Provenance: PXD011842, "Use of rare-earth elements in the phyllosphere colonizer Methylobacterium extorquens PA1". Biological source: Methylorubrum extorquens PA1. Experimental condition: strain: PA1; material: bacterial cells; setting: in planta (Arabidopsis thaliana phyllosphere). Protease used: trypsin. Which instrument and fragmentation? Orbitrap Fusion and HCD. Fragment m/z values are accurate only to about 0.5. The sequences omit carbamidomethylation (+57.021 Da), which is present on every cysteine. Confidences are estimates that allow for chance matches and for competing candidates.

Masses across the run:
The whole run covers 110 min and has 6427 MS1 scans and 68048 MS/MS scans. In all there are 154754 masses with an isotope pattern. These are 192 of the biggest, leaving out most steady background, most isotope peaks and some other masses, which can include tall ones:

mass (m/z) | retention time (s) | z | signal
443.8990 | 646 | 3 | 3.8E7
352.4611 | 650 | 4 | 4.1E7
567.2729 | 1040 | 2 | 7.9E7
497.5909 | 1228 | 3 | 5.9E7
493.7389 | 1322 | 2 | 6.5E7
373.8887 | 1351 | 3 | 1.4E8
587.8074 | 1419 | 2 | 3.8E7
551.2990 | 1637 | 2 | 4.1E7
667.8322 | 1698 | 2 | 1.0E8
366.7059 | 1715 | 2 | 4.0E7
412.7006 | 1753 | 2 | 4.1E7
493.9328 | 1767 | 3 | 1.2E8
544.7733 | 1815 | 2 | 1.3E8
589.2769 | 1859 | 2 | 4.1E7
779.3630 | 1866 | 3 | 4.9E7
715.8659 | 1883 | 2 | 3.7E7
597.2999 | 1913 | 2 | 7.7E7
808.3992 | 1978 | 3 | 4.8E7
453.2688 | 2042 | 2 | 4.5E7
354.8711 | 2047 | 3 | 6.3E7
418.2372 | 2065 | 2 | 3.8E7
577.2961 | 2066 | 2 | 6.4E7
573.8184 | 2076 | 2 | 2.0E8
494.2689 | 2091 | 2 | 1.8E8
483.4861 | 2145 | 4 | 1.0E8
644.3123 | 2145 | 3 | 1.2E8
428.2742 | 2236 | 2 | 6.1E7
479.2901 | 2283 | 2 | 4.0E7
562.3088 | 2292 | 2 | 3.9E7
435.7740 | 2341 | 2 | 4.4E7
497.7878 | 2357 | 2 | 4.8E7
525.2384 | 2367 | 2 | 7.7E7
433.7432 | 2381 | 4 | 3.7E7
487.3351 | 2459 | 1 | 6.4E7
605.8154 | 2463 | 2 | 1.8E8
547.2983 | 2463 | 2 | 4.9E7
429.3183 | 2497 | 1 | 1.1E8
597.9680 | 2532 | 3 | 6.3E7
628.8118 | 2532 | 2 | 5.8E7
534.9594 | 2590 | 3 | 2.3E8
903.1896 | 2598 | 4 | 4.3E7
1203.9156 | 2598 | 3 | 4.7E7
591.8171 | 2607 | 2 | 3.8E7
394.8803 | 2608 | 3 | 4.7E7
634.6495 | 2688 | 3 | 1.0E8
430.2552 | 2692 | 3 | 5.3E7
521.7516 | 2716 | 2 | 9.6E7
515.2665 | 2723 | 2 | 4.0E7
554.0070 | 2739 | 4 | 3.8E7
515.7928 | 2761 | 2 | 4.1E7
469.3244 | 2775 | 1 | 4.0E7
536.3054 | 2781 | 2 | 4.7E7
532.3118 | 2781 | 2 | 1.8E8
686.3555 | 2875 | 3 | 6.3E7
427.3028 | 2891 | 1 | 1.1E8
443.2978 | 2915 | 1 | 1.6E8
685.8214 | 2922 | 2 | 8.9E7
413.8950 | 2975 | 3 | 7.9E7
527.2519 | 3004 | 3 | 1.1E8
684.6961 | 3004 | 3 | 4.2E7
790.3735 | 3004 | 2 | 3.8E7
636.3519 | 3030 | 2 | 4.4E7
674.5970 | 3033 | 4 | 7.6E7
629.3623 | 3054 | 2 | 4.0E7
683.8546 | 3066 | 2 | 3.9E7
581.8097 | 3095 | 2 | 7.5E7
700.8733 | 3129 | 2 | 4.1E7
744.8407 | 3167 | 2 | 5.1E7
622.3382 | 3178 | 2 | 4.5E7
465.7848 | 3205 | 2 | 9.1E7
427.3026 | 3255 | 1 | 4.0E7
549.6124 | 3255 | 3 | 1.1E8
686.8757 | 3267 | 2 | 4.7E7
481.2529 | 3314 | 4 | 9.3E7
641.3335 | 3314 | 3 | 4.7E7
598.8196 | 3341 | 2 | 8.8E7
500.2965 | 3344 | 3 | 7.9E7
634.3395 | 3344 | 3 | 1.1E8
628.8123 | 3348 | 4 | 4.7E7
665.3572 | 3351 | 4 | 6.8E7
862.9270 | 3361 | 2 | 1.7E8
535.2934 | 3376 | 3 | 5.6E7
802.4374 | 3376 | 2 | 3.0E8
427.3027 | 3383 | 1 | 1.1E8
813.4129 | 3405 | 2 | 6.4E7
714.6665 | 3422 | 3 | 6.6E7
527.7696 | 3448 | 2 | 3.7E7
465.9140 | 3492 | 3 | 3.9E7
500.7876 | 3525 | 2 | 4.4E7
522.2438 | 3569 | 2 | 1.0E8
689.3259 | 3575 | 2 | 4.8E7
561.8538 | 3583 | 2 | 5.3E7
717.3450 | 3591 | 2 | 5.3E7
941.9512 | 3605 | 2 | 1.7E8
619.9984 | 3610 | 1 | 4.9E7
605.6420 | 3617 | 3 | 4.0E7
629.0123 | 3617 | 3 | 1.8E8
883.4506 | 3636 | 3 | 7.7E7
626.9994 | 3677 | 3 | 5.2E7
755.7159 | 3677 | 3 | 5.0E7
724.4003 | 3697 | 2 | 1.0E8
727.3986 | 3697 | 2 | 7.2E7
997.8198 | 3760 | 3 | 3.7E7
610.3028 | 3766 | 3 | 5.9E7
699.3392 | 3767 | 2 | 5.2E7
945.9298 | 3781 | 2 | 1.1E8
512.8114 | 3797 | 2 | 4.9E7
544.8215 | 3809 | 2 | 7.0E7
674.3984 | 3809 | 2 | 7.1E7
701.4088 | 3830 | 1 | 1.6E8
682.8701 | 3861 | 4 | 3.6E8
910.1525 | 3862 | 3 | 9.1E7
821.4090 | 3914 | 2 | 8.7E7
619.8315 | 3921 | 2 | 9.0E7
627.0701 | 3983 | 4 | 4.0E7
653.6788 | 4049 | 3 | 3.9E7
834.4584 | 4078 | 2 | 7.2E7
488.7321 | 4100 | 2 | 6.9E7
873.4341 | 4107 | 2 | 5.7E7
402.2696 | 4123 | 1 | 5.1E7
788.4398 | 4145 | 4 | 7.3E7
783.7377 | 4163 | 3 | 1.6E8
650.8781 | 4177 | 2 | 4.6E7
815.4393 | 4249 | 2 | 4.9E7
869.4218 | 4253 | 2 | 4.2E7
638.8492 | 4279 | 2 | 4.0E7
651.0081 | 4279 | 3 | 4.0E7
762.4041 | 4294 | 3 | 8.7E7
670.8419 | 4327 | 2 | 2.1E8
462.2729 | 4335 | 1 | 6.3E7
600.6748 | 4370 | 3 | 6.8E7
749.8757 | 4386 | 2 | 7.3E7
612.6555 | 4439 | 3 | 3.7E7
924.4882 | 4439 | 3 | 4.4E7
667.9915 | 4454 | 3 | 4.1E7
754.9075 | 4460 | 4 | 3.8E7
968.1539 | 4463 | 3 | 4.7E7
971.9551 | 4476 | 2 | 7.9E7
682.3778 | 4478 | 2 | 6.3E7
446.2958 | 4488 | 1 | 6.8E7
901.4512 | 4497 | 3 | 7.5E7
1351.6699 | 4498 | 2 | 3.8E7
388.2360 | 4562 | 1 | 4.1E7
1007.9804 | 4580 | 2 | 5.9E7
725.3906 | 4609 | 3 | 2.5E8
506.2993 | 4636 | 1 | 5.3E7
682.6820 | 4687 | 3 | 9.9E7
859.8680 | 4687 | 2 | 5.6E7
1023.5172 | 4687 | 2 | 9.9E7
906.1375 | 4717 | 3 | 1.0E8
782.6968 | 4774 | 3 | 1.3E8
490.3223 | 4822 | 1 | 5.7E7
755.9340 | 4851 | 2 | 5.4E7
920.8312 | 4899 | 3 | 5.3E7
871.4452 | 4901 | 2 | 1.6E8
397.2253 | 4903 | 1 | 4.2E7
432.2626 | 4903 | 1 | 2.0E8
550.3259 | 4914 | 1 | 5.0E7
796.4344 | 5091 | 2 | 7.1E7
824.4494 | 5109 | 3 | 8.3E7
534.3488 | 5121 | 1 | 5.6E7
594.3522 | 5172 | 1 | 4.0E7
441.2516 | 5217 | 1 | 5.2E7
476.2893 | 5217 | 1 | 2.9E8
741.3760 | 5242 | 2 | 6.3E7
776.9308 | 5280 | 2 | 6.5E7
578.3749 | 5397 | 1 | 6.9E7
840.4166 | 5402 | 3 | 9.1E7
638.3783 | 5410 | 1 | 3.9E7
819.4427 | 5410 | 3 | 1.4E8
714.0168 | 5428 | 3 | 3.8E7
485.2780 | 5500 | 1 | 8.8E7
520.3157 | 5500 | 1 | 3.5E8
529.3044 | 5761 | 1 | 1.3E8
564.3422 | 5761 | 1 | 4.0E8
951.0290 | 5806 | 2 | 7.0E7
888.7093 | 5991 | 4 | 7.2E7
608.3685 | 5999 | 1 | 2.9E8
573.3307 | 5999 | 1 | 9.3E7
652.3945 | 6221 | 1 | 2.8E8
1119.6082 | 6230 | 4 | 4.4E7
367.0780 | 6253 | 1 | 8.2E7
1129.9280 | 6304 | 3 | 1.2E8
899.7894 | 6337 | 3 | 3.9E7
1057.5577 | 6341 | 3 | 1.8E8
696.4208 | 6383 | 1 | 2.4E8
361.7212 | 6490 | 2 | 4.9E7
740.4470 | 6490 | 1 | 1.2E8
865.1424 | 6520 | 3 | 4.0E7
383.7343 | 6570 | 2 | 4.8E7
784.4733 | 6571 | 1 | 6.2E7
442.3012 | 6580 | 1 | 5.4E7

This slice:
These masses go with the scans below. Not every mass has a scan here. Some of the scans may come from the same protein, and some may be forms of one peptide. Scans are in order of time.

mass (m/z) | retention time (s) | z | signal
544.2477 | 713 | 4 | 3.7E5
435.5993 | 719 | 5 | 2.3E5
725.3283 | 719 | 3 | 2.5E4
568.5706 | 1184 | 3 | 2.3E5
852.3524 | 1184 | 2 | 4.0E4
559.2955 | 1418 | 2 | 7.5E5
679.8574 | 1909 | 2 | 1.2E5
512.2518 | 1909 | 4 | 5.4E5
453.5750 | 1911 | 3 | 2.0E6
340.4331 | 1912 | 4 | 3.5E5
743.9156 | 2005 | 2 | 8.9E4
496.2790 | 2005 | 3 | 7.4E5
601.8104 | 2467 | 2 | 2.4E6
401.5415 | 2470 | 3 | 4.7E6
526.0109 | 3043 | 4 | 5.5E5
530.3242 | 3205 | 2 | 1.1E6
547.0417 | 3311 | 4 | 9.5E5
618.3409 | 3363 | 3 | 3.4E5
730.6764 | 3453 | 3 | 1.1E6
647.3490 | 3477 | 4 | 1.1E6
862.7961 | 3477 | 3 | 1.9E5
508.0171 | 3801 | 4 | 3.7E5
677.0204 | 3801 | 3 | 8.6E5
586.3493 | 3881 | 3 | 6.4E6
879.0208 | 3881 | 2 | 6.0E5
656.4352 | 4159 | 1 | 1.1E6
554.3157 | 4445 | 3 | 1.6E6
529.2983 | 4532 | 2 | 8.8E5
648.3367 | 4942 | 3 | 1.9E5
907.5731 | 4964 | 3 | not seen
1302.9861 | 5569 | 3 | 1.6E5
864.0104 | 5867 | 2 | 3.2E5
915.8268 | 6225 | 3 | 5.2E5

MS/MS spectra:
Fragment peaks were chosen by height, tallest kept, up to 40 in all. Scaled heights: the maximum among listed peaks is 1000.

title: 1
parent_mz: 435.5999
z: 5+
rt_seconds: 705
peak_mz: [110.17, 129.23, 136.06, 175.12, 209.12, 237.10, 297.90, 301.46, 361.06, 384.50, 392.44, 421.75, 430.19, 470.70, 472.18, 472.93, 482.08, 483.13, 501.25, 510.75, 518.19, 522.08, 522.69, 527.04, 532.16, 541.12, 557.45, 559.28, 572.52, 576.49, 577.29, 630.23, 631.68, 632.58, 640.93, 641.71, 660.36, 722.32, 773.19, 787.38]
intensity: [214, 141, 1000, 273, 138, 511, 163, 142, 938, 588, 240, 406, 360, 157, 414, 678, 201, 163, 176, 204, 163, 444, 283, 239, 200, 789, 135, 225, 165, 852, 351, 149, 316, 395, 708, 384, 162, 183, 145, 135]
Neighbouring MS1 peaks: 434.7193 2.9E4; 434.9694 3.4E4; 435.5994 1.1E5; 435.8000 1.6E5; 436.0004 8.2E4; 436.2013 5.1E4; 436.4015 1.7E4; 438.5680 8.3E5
Proposed sequence: ASRGEETYEAHCTSTYRR - almost certain, 99%
Marked peaks: {"110.17": "imm(H)", "136.06": "imm(Y)", "175.12": "y1", "392.44": "y6++", "472.18": "y7++", "482.08": "y11+++", "501.25": "b5", "576.49": "y9++", "630.23": "b6", "640.93": "y10++", "722.32": "y11++", "773.19": "y12++"}

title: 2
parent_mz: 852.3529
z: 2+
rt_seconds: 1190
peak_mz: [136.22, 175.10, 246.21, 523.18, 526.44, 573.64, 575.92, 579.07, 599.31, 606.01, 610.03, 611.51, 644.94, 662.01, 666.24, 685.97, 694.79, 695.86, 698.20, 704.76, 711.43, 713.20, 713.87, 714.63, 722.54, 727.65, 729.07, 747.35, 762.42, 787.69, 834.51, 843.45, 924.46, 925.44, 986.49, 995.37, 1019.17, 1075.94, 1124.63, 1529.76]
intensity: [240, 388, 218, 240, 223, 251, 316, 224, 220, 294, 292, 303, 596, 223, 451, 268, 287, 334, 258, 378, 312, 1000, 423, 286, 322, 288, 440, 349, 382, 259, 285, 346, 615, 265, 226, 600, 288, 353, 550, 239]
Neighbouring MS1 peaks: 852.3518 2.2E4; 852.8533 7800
Proposed sequence: GEETYEAHCTSTYR - almost certain, 99%
Marked peaks: {"136.22": "imm(Y)", "175.10": "y1", "526.44": "y4", "685.97": "y11-H2O++", "694.79": "y11++", "843.45": "p-H2O++", "924.46": "y7", "925.44": "y7 M+1", "995.37": "y8", "1124.63": "y9", "1529.76": "b13"}

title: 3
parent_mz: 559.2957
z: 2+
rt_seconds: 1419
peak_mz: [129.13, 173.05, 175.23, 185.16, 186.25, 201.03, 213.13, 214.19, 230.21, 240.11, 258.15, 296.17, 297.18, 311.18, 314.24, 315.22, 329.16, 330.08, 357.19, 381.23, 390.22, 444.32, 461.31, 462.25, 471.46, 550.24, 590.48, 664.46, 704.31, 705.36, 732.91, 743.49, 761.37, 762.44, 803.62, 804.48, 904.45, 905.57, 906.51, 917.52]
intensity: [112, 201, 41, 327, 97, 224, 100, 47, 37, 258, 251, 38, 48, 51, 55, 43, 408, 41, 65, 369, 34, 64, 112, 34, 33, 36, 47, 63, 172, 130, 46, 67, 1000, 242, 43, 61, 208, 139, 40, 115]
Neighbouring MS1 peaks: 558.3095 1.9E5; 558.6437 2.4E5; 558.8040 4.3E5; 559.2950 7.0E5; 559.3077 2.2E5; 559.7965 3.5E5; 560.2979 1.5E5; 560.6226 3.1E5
Proposed sequence: VTGVPTSEATR - almost certain, 99%
Marked peaks: {"173.05": "a2", "175.23": "y1", "201.03": "b2", "230.21": "a3", "240.11": "b3-H2O", "258.15": "b3", "329.16": "y3-H2O or a4", "357.19": "b4", "381.23": "y7++", "664.46": "y6", "761.37": "y7", "762.44": "y7 M+1", "917.52": "y9"}

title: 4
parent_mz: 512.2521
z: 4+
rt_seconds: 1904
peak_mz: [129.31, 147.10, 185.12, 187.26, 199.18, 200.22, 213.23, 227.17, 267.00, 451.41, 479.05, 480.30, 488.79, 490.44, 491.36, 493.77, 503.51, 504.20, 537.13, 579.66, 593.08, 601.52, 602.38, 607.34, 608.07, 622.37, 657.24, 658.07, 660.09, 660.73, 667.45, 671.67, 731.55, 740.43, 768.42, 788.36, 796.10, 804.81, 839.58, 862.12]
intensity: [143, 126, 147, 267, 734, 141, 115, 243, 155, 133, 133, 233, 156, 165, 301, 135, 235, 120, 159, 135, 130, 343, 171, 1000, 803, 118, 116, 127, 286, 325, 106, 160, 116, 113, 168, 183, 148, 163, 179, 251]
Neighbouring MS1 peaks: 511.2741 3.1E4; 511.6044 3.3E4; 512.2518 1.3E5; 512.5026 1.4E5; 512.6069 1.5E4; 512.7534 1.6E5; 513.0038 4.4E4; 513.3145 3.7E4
Proposed sequence: IIPDEHVHEHATCFNVK - almost certain, 99%
Marked peaks: {"147.10": "y1", "199.18": "a2", "227.17": "b2", "488.79": "y8++", "490.44": "y4-NH3", "493.77": "y12+++", "607.34": "y15+++", "667.45": "y5", "671.67": "y11++", "768.42": "y6", "804.81": "y13++", "839.58": "y7", "862.12": "y14++"}

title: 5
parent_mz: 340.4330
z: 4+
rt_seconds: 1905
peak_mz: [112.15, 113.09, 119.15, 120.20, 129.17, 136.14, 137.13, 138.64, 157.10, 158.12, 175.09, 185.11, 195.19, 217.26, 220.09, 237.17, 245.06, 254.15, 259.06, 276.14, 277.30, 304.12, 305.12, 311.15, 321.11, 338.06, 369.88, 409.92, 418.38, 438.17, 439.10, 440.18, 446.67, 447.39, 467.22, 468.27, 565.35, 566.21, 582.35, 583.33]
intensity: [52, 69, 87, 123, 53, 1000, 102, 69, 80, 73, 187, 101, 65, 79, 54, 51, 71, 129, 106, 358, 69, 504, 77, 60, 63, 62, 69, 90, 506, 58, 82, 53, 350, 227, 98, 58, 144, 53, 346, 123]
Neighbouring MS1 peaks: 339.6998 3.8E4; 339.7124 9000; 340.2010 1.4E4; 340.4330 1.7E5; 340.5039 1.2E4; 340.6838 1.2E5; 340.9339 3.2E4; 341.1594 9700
Proposed sequence: RFYGPRPFYR - almost certain, 99%
Marked peaks: {"120.20": "imm(F)", "129.17": "a1", "136.14": "imm(Y)", "157.10": "y1-H2O", "175.09": "y1", "276.14": "a2", "304.12": "b2", "311.15": "b5++", "321.11": "y2-NH3", "338.06": "y2", "369.88": "y5++", "418.38": "y6++", "439.10": "a3", "446.67": "y7++", "467.22": "b3", "565.35": "y4-NH3", "566.21": "y4-NH3 M+1", "582.35": "y4", "583.33": "y4 M+1"}

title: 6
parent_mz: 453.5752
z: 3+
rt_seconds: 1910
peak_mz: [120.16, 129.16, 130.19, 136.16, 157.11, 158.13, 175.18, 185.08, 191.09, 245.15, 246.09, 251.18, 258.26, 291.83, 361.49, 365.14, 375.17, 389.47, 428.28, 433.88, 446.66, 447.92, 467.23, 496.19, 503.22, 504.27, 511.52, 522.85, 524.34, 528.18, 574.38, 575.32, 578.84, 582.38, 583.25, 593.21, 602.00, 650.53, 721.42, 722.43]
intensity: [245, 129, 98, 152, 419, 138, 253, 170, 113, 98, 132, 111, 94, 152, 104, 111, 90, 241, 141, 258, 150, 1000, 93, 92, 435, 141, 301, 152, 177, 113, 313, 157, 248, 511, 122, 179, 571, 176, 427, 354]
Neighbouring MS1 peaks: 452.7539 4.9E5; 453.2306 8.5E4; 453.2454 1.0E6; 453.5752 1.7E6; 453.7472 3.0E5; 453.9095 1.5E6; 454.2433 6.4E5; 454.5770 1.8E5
The same neutral mass as scan 5, at another charge and at about the same time. Recurring here: scan 5's b3, y1, y4 and y7++.
Proposed sequence: RFYGPRPFYR - almost certain, 99%
Marked peaks: {"120.16": "imm(F)", "129.16": "a1", "136.16": "imm(Y)", "157.11": "y1-H2O", "175.18": "y1", "291.83": "y4++", "389.47": "b6++", "446.66": "y7++", "447.92": "p-H2O+++", "467.23": "b3", "511.52": "b8++", "524.34": "b4", "528.18": "y8++", "582.38": "y4", "583.25": "y4 M+1", "602.00": "y9++"}

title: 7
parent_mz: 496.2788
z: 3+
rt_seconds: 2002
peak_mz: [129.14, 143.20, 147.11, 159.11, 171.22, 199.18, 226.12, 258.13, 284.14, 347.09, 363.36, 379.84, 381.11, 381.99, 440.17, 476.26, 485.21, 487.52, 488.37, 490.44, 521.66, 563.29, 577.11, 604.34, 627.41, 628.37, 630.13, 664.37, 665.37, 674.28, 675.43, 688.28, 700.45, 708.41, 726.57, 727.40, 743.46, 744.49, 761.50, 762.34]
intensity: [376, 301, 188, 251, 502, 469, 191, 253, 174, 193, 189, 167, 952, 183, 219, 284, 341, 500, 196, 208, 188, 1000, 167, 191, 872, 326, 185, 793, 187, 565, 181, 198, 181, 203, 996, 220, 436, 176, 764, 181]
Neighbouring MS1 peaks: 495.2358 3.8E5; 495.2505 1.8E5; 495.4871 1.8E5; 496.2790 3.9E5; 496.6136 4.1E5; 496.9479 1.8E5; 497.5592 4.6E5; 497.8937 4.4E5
Relative to scan 3, this peptide measures about 369.24 Da heavier. Recurring here: scan 3's y6, y7 and y7++. Shifted by that mass: that scan's b3 to 627.41 (b7 here), b4 to 726.57 (b8 here).
Proposed sequence: AGLKVTGVPTSEATR - almost certain, 99%
Marked peaks: {"129.14": "b2", "258.13": "y2-H2O", "347.09": "y3", "381.11": "y7++", "476.26": "y4", "490.44": "p-H2O+++", "563.29": "y5", "627.41": "b7", "628.37": "b7 M+1", "664.37": "y6", "665.37": "y6 M+1", "708.41": "y14++", "726.57": "b8", "727.40": "b8 M+1", "761.50": "y7", "762.34": "y7 M+1"}

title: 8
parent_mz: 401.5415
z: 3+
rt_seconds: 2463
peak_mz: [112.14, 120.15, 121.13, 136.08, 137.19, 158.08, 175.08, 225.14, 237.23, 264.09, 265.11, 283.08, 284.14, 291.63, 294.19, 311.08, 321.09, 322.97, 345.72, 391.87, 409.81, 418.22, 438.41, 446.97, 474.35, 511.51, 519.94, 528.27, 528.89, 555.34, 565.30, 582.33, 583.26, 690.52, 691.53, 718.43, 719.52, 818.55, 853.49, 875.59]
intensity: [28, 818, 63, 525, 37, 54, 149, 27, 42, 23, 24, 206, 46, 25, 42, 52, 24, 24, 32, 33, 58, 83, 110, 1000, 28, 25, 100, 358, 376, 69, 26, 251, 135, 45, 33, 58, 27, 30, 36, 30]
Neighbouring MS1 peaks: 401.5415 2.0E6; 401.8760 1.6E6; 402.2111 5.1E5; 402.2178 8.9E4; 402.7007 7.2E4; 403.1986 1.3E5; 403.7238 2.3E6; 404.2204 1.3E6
Relative to scan 5, the neutral mass is about 156.10 Da lighter. Recurring here: scan 5's y1, y4, y6++ and y7++. Shifted by that mass, divided by the ion's charge: scan 5's y5++ to 291.63 (y4++ here).
Proposed sequence: FYGPRPFYR - highly likely, 95%
Marked peaks: {"120.15": "imm(F)", "136.08": "imm(Y)", "158.08": "y1-NH3", "175.08": "y1", "283.08": "a2", "291.63": "y4++", "321.09": "y2-NH3", "418.22": "y6++", "438.41": "y7-NH3++", "446.97": "y7++", "519.94": "y8-NH3++", "528.27": "y8++", "565.30": "y4-NH3", "582.33": "y4", "718.43": "b6", "719.52": "b6 M+1"}

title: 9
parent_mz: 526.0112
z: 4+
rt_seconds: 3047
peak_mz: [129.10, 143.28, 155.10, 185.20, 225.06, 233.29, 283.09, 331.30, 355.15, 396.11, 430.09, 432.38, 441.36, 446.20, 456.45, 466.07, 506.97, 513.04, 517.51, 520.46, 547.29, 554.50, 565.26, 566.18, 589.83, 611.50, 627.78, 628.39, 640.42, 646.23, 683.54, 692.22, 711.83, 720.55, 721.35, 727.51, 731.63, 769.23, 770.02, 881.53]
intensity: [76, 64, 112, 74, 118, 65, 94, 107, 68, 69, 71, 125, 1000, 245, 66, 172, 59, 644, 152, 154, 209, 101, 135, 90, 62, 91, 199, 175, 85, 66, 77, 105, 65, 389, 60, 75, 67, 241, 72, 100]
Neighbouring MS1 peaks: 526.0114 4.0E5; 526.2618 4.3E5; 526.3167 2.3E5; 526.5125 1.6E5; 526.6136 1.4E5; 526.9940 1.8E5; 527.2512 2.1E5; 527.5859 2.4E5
Proposed sequence: HSPSGVPGQFTDFGQLDRR - almost certain, 99%
Marked peaks: {"225.06": "b2", "283.09": "b6++", "331.30": "y2", "446.20": "y3", "466.07": "b5", "513.04": "y13+++", "547.29": "b6-H2O", "554.50": "y9++", "565.26": "b6", "627.78": "y10++", "692.22": "y11++", "720.55": "y12++", "769.23": "y13++", "881.53": "y16-H2O++"}

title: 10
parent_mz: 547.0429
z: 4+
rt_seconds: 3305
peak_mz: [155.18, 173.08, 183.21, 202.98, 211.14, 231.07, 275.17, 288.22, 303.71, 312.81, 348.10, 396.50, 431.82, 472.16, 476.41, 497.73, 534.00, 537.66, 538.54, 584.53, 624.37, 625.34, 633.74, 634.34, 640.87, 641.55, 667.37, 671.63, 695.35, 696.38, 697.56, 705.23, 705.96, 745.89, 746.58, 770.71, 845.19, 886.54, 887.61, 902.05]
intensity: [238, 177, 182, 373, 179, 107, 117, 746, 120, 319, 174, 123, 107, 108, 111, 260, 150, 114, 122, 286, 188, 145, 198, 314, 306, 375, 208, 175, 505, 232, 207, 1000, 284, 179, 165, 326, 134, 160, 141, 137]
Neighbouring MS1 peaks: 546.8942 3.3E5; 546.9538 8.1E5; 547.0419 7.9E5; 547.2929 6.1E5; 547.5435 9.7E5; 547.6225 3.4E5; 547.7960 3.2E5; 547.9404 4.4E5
Proposed sequence: RHDASGAPLLTDGGHAILDLR - highly likely, 90%
Marked peaks: {"288.22": "y2", "312.81": "b6++", "348.10": "b7++", "476.41": "y9++", "534.00": "y10++", "584.53": "y11++", "624.37": "b6", "640.87": "y12++", "667.37": "a7", "695.35": "b7", "696.38": "b7 M+1", "745.89": "y14++"}

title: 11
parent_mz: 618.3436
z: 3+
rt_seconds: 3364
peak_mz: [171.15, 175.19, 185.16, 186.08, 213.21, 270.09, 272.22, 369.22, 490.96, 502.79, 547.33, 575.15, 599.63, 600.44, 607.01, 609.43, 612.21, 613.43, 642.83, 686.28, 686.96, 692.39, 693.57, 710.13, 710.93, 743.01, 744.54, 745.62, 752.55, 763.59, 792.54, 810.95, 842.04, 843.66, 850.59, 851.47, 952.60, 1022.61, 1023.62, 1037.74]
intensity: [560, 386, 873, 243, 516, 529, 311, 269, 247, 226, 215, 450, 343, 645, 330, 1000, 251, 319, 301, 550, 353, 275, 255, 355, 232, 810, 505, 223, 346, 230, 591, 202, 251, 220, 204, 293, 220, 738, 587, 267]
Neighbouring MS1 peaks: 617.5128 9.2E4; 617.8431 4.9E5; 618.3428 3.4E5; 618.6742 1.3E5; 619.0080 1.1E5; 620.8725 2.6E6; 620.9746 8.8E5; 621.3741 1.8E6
Proposed sequence: GLVVISSCGHVGIVNSVR - almost certain, 99%
Marked peaks: {"171.15": "b2", "175.19": "y1", "270.09": "b3", "369.22": "b4", "490.96": "y9++", "599.63": "y11++ or y17+++", "642.83": "y12++", "686.28": "y13++", "743.01": "y14++", "744.54": "y7", "745.62": "y7 M+1", "792.54": "y15++", "842.04": "y16++", "843.66": "y8", "1037.74": "y10"}

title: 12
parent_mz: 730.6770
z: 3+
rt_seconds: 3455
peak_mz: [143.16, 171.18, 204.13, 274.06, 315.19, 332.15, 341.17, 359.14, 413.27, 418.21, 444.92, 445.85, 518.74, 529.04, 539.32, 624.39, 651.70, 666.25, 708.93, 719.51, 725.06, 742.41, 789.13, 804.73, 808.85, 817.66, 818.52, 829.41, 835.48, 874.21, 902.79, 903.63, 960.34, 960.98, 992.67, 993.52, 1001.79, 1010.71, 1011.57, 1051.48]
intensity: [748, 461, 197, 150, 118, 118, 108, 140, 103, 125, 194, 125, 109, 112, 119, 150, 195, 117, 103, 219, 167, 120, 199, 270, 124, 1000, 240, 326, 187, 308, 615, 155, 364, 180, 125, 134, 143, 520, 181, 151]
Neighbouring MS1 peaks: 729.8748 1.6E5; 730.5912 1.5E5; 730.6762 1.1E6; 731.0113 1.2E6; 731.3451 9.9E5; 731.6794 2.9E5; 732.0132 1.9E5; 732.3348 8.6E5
Proposed sequence: GITDGLGCDATHYSPAELQGK - almost certain, 99%
Marked peaks: {"143.16": "a2", "171.18": "b2", "204.13": "y2", "315.19": "y3-NH3", "332.15": "y3", "359.14": "a4", "539.32": "b6-H2O or y15-H2O+++", "651.70": "y12++", "708.93": "y13++", "742.41": "y7", "789.13": "y14++", "817.66": "y15++", "829.41": "y8", "874.21": "y16++", "902.79": "y17++", "960.34": "b10", "1010.71": "y19++"}

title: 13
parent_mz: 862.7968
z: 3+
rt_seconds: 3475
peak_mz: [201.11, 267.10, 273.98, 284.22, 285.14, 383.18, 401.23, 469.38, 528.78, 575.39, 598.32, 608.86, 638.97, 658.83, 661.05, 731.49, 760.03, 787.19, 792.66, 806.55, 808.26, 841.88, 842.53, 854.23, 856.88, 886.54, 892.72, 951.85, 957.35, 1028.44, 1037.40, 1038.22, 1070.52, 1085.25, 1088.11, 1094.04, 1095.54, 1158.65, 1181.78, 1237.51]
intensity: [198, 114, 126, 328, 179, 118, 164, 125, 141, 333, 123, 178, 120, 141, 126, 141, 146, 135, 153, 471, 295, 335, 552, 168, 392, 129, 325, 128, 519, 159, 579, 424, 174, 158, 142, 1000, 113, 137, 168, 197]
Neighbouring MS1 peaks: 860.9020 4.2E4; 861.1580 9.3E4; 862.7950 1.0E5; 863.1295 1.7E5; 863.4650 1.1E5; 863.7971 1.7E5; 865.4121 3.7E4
Proposed sequence: ISTVLCETPTVVAGHAFTTGQIKR - highly likely, 90%
Marked peaks: {"201.11": "b2", "284.22": "b3-H2O", "383.18": "b4-H2O", "401.23": "b4", "841.88": "y16++", "856.88": "p-H2O+++", "886.54": "b8-H2O", "892.72": "y17++ or b17++", "957.35": "y18++", "1037.40": "y19++", "1094.04": "y20++", "1158.65": "y10", "1237.51": "y23++"}

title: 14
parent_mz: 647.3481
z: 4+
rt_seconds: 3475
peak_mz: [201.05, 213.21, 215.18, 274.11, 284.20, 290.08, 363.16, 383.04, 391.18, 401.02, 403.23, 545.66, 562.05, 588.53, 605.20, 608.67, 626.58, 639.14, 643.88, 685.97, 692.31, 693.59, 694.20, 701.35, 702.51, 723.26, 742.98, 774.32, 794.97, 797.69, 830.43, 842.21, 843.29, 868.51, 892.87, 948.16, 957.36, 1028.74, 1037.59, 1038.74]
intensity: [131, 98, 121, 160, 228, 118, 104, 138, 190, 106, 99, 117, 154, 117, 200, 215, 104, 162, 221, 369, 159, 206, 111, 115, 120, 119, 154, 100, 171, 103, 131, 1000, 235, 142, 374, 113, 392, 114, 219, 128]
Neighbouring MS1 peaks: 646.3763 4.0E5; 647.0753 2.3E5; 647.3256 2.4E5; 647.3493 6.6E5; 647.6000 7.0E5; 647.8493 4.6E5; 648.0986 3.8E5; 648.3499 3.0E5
Same neutral mass as scan 13, in a different charge state and at about the same time. The peaks in common include that scan's b2, y16++ and y18++.
Proposed sequence: ISTVLCETPTVVAGHAFTTGQIKR - highly likely, 90%
Marked peaks: {"201.05": "b2", "274.11": "a3", "284.20": "b3-H2O", "562.05": "y16+++", "643.88": "y12++", "685.97": "y19-H2O+++ or b13++", "693.59": "y13++", "702.51": "y6", "742.98": "y14++", "842.21": "y16++", "892.87": "y17++ or b17++", "957.36": "y18++"}

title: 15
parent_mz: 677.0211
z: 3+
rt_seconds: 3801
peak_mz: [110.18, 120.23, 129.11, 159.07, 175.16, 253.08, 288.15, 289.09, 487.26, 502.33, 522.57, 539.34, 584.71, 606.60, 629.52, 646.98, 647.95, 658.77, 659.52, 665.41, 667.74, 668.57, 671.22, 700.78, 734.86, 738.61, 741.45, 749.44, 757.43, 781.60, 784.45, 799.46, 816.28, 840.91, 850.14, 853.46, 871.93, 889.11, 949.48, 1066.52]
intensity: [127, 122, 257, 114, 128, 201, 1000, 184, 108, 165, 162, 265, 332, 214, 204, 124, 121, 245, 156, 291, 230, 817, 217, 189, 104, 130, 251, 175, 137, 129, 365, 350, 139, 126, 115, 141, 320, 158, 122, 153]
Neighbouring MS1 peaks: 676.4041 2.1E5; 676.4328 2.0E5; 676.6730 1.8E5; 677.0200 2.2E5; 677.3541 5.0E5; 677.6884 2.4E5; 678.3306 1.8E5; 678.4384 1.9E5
Against scan 10, the neutral mass is about 156.10 Da lighter. Recurring here: scan 10's y2 and y11++. Moved by the same mass: that scan's b7 to 539.34 (b6 here).
Proposed sequence: HDASGAPLLTDGGHAILDLR - almost certain, 99%
Marked peaks: {"110.18": "imm(H)", "175.16": "y1", "253.08": "b2", "288.15": "y2", "539.34": "b6", "584.71": "y11++", "629.52": "y5", "665.41": "b14++", "671.22": "p-H2O+++", "700.78": "b15++ or y6", "749.44": "b8", "757.43": "b16++", "781.60": "y15++", "853.46": "y17++", "871.93": "b18++", "889.11": "y18++", "1066.52": "y10"}

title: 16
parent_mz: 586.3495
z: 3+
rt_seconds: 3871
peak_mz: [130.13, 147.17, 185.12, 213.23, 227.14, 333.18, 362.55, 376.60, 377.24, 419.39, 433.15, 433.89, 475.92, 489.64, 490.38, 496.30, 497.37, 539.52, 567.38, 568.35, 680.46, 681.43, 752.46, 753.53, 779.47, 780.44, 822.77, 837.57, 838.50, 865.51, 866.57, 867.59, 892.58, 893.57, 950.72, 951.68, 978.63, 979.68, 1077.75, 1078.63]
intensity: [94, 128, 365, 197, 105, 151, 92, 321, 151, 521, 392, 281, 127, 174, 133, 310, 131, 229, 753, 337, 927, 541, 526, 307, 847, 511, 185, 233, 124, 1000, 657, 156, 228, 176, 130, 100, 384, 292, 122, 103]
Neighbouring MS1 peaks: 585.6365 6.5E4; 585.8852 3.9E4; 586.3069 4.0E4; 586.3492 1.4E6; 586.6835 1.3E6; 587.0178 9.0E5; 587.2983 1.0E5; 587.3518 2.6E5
Proposed sequence: IARPQEGLIVIAYSVK - almost certain, 99%
Marked peaks: {"130.13": "y1-NH3", "147.17": "y1", "185.12": "b2", "333.18": "y3", "376.60": "b7++", "433.15": "b8++", "489.64": "b9++", "496.30": "y4", "497.37": "y4 M+1", "539.52": "b10++", "567.38": "y5", "568.35": "y5 M+1", "680.46": "y6", "681.43": "y6 M+1", "752.46": "b7", "753.53": "b7 M+1", "779.47": "y7", "780.44": "y7 M+1", "822.77": "y15++", "865.51": "b8", "866.57": "b8 M+1", "892.58": "y8", "978.63": "b9", "979.68": "b9 M+1", "1077.75": "b10", "1078.63": "b10 M+1"}

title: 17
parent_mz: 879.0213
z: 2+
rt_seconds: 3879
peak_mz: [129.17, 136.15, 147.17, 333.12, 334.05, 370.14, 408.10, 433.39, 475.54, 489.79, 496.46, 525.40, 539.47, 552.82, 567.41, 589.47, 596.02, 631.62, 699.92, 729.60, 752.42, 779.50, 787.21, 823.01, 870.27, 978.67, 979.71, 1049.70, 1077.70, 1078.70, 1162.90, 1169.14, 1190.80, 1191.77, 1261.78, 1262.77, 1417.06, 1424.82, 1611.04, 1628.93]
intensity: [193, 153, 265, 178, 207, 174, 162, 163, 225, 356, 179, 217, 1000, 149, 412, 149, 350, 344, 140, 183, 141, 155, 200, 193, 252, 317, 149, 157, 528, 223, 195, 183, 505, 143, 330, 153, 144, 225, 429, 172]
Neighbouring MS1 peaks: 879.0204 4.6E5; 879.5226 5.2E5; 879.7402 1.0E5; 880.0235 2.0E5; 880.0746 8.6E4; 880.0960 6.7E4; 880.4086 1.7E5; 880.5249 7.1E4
The same neutral mass as scan 16, in a different charge state and at about the same time. Recurring here: that scan's b9++, b10, b10++, y1, y3, y4, y5 and y7.
Proposed sequence: IARPQEGLIVIAYSVK - almost certain, 99%
Marked peaks: {"129.17": "y1-H2O", "136.15": "imm(Y)", "147.17": "y1", "333.12": "y3", "433.39": "b8++", "489.79": "b9++", "496.46": "y4", "539.47": "b10++", "567.41": "y5", "596.02": "b11++", "631.62": "b12++", "699.92": "y13-H2O++", "752.42": "b7", "779.50": "y7", "787.21": "y14++", "870.27": "p-H2O++", "978.67": "b9", "979.71": "b9 M+1", "1049.70": "a10", "1077.70": "b10", "1078.70": "b10 M+1", "1190.80": "b11", "1191.77": "y11", "1261.78": "b12", "1262.77": "b12 M+1", "1417.06": "y13", "1424.82": "b13", "1611.04": "b15"}

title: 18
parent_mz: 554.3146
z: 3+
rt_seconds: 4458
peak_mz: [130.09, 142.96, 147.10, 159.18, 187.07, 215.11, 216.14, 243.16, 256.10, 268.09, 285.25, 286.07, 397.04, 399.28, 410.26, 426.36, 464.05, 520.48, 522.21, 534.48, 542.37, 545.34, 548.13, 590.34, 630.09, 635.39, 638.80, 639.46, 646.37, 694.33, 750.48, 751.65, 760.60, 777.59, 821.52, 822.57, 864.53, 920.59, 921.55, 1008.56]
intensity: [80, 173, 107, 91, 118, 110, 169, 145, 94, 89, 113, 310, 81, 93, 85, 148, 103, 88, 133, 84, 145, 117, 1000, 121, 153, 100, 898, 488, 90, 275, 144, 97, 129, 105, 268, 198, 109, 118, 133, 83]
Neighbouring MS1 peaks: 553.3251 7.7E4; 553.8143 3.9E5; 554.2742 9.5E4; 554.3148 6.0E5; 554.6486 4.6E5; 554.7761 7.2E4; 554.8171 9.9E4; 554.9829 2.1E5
Proposed sequence: AALEPLDAHLVEALAK - highly likely, 90%
Marked peaks: {"130.09": "y1-NH3", "142.96": "b2", "147.10": "y1", "256.10": "b3", "426.36": "y12+++", "548.13": "p-H2O+++", "590.34": "y11++", "638.80": "y12++"}

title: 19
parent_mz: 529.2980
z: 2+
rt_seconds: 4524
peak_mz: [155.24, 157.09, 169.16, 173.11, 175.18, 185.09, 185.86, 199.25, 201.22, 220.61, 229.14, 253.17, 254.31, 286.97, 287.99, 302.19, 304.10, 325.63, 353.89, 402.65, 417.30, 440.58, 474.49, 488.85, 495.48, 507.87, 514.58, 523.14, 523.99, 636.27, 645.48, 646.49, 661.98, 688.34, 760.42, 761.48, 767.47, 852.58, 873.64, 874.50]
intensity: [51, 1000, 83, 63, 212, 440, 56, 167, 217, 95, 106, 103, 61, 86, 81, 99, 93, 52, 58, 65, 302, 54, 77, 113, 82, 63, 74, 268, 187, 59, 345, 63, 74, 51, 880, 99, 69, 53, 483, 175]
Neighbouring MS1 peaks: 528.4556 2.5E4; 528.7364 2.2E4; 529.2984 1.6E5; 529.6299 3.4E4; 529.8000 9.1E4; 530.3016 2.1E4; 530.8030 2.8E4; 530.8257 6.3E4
Proposed sequence: ALIDDILER - almost certain, 99%
Marked peaks: {"157.09": "a2", "175.18": "y1", "185.09": "b2", "304.10": "y2", "417.30": "y3", "645.48": "y5", "646.49": "y5 M+1", "760.42": "y6", "761.48": "y6 M+1", "873.64": "y7", "874.50": "y7 M+1"}

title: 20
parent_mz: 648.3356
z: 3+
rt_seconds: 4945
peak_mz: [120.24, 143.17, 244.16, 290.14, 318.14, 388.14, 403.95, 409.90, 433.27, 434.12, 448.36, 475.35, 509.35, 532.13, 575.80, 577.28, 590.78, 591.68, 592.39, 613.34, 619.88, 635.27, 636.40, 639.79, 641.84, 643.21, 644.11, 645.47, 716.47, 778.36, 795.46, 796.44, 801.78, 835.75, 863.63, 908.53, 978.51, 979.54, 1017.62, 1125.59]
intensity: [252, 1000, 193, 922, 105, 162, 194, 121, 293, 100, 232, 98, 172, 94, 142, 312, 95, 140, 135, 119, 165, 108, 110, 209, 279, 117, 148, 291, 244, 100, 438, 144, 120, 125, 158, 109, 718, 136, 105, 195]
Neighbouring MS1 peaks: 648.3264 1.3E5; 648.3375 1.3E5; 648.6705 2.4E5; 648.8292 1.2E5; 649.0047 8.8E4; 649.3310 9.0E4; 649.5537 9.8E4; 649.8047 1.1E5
Proposed sequence: VLHNQWGLSLFAESWR - highly likely, 90%
Marked peaks: {"120.24": "imm(F)", "448.36": "y3", "509.35": "b9-H2O++", "577.28": "y4", "592.39": "b5", "778.36": "b6", "795.46": "y6", "796.44": "y6 M+1", "908.53": "y7", "978.51": "y8-NH3", "979.54": "y8-NH3 M+1", "1017.62": "b9-H2O"}

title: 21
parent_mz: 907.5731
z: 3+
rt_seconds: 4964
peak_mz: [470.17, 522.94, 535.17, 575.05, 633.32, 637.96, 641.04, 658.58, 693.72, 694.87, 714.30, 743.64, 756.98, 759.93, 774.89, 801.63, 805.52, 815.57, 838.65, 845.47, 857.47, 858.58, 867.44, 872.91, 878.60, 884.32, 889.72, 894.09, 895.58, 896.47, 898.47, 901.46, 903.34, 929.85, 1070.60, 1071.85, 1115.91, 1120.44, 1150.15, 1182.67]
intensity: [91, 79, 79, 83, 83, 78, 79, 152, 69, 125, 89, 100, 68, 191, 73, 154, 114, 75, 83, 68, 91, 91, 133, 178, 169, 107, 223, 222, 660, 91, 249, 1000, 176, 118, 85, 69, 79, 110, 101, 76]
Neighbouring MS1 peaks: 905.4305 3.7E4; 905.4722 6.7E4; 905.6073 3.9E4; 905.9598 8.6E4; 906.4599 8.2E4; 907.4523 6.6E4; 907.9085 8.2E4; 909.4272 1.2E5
Proposed sequence: no reliable match

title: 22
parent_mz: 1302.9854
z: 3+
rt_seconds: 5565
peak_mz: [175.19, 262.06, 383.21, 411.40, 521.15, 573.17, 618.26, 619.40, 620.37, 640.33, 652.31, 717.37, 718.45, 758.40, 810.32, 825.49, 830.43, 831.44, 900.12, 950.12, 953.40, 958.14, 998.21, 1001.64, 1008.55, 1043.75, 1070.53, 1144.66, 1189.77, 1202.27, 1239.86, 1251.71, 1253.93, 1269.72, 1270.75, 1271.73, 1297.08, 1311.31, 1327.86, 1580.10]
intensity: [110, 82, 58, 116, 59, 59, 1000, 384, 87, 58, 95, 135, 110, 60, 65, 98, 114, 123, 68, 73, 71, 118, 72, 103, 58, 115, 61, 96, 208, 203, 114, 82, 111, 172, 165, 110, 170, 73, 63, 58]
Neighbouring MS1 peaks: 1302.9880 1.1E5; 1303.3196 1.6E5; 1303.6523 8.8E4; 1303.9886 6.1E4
Proposed sequence: LQPDVVVPMHCSGLNFALEAQAQMPENVIVPTTGSR isolated at M+1 - highly likely, 90%
Marked peaks: {"175.19": "y1", "262.06": "y2", "521.15": "y5", "618.26": "y6", "619.40": "y6 M+1", "652.31": "b6", "717.37": "y7", "830.43": "y8", "831.44": "b8-NH3", "900.12": "y17++", "1043.75": "y10", "1189.77": "b22++", "1251.71": "y12-H2O", "1253.93": "b23++", "1269.72": "y12", "1270.75": "y12 M+1"}

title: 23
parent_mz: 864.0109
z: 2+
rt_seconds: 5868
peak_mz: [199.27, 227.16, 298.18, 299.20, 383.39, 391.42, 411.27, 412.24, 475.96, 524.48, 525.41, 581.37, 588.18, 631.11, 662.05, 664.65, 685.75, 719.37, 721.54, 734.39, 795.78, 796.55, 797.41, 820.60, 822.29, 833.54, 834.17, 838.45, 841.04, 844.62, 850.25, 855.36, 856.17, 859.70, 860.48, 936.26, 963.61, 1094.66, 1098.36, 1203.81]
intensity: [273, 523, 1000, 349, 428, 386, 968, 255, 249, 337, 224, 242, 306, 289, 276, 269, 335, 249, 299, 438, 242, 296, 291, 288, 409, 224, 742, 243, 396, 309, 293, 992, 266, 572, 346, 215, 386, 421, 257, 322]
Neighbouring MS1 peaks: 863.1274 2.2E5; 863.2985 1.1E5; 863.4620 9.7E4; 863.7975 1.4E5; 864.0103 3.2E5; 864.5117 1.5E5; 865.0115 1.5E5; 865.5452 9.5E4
Proposed sequence: LIALILQEVGQSAPFK - highly likely, 90%
Marked peaks: {"199.27": "a2", "227.16": "b2", "298.18": "b3", "391.42": "y3", "411.27": "b4", "412.24": "b4 M+1", "524.48": "b5", "734.39": "y7", "833.54": "y8", "855.36": "p-H2O++", "1203.81": "y11"}

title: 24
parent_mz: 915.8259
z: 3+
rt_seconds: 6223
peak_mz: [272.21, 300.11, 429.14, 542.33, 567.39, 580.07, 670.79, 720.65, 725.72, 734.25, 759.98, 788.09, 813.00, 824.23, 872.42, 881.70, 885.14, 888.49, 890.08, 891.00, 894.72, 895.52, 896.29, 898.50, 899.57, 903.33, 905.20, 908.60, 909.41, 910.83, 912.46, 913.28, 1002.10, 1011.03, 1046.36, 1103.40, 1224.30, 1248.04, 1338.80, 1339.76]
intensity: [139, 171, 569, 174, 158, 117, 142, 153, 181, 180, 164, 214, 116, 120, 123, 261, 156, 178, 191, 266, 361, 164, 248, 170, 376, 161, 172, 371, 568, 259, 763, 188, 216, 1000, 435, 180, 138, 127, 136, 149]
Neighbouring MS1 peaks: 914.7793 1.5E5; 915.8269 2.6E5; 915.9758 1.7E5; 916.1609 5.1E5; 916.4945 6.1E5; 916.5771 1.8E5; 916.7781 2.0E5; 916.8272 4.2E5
Proposed sequence: IWELLAPAAEALEPDHPLAASVLYR - highly likely, 90%
Marked peaks: {"272.21": "a2", "300.11": "b2", "429.14": "b3", "542.33": "b4", "734.25": "y13++", "891.00": "y16++", "894.72": "b8", "1011.03": "y19++", "1046.36": "y20++", "1338.80": "y12"}

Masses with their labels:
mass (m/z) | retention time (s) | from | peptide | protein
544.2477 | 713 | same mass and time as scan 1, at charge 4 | ASRGEETYEAHCTSTYRR | DUF4440 domain-containing protein (A0A2N9AIA5)
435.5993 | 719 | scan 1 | ASRGEETYEAHCTSTYRR | DUF4440 domain-containing protein (A0A2N9AIA5)
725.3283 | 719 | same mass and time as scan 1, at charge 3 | ASRGEETYEAHCTSTYRR | DUF4440 domain-containing protein (A0A2N9AIA5)
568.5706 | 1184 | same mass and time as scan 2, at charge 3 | GEETYEAHCTSTYR | DUF4440 domain-containing protein (A0A2N9AIA5)
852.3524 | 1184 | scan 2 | GEETYEAHCTSTYR | DUF4440 domain-containing protein (A0A2N9AIA5)
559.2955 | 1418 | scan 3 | VTGVPTSEATR | rpiA
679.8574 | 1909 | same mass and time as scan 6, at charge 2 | RFYGPRPFYR | Uncharacterized protein (A0AAX3W8S4)
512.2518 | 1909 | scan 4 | IIPDEHVHEHATCFNVK | Beta-lactamase domain protein (B7L2N4)
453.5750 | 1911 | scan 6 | RFYGPRPFYR | Uncharacterized protein (A0AAX3W8S4)
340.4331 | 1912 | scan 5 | RFYGPRPFYR | Uncharacterized protein (A0AAX3W8S4)
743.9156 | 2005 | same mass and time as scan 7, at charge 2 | AGLKVTGVPTSEATR | rpiA
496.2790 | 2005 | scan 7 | AGLKVTGVPTSEATR | rpiA
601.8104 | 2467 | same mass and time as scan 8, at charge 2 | FYGPRPFYR | Uncharacterized protein (A0AAX3W8S4)
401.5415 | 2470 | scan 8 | FYGPRPFYR | Uncharacterized protein (A0AAX3W8S4)
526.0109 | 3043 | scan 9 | HSPSGVPGQFTDFGQLDRR | Beta-lactamase domain protein (B7L2N4)
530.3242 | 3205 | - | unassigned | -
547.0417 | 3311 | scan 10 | RHDASGAPLLTDGGHAILDLR | rpiA
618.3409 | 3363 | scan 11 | GLVVISSCGHVGIVNSVR | Beta-lactamase domain protein (B7L2N4)
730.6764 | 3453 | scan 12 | GITDGLGCDATHYSPAELQGK | Beta-lactamase domain protein (B7L2N4)
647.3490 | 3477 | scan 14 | ISTVLCETPTVVAGHAFTTGQIKR | Beta-lactamase domain protein (B7L2N4)
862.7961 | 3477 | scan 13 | ISTVLCETPTVVAGHAFTTGQIKR | Beta-lactamase domain protein (B7L2N4)
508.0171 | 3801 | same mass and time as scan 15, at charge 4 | HDASGAPLLTDGGHAILDLR | rpiA
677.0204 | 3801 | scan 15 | HDASGAPLLTDGGHAILDLR | rpiA
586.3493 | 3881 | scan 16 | IARPQEGLIVIAYSVK | DUF4440 domain-containing protein (A0A2N9AIA5)
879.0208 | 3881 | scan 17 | IARPQEGLIVIAYSVK | DUF4440 domain-containing protein (A0A2N9AIA5)
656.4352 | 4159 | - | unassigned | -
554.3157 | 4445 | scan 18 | AALEPLDAHLVEALAK | HEAT repeat domain-containing protein (A0AAX3WHN7)
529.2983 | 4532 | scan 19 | ALIDDILER | HEAT repeat domain-containing protein (A0AAX3WHN7)
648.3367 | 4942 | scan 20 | VLHNQWGLSLFAESWR | Beta-lactamase domain protein (B7L2N4)
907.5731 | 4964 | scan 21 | unassigned | -
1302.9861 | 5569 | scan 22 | LQPDVVVPMHCSGLNFALEAQAQMPENVIVPTTGSR isolated at M+1 | Beta-lactamase domain protein (B7L2N4)
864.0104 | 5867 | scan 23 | LIALILQEVGQSAPFK | HEAT repeat domain-containing protein (A0AAX3WHN7)
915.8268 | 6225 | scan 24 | IWELLAPAAEALEPDHPLAASVLYR | HEAT repeat domain-containing protein (A0AAX3WHN7)

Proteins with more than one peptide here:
- Scans 1, 2, 16 and 17: 3 peptides of DUF4440 domain-containing protein (TK0001_0502, A0A2N9AIA5, Methylorubrum extorquens). These scans cover residues 65-98 of its 124 residues.
- Scans 3, 7, 10 and 15: 4 peptides of Ribose-5-phosphate isomerase A (rpiA, A9W537, Methylorubrum extorquens). These scans cover residues 45-59 and 165-185 of its 236 residues.
- Scans 4, 9, 11, 12, 13, 14, 20 and 22: 7 peptides of Beta-lactamase domain protein (Mchl_4302, B7L2N4, Methylorubrum extorquens). These scans cover residues 82-97, 174-192, 199-222, 237-274, 277-294 and 332-367 of its 372 residues.
- Scans 5, 6 and 8: 2 peptides of Uncharacterized protein (KEC54_14535, A0AAX3W8S4, Methylorubrum extorquens). These scans cover residues 62-71 of its 94 residues.
- Scans 18, 19, 23 and 24: 4 peptides of HEAT repeat domain-containing protein (KEC54_01305, A0AAX3WHN7, Methylorubrum extorquens). These scans cover residues 44-59, 205-220 and 425-458 of its 513 residues.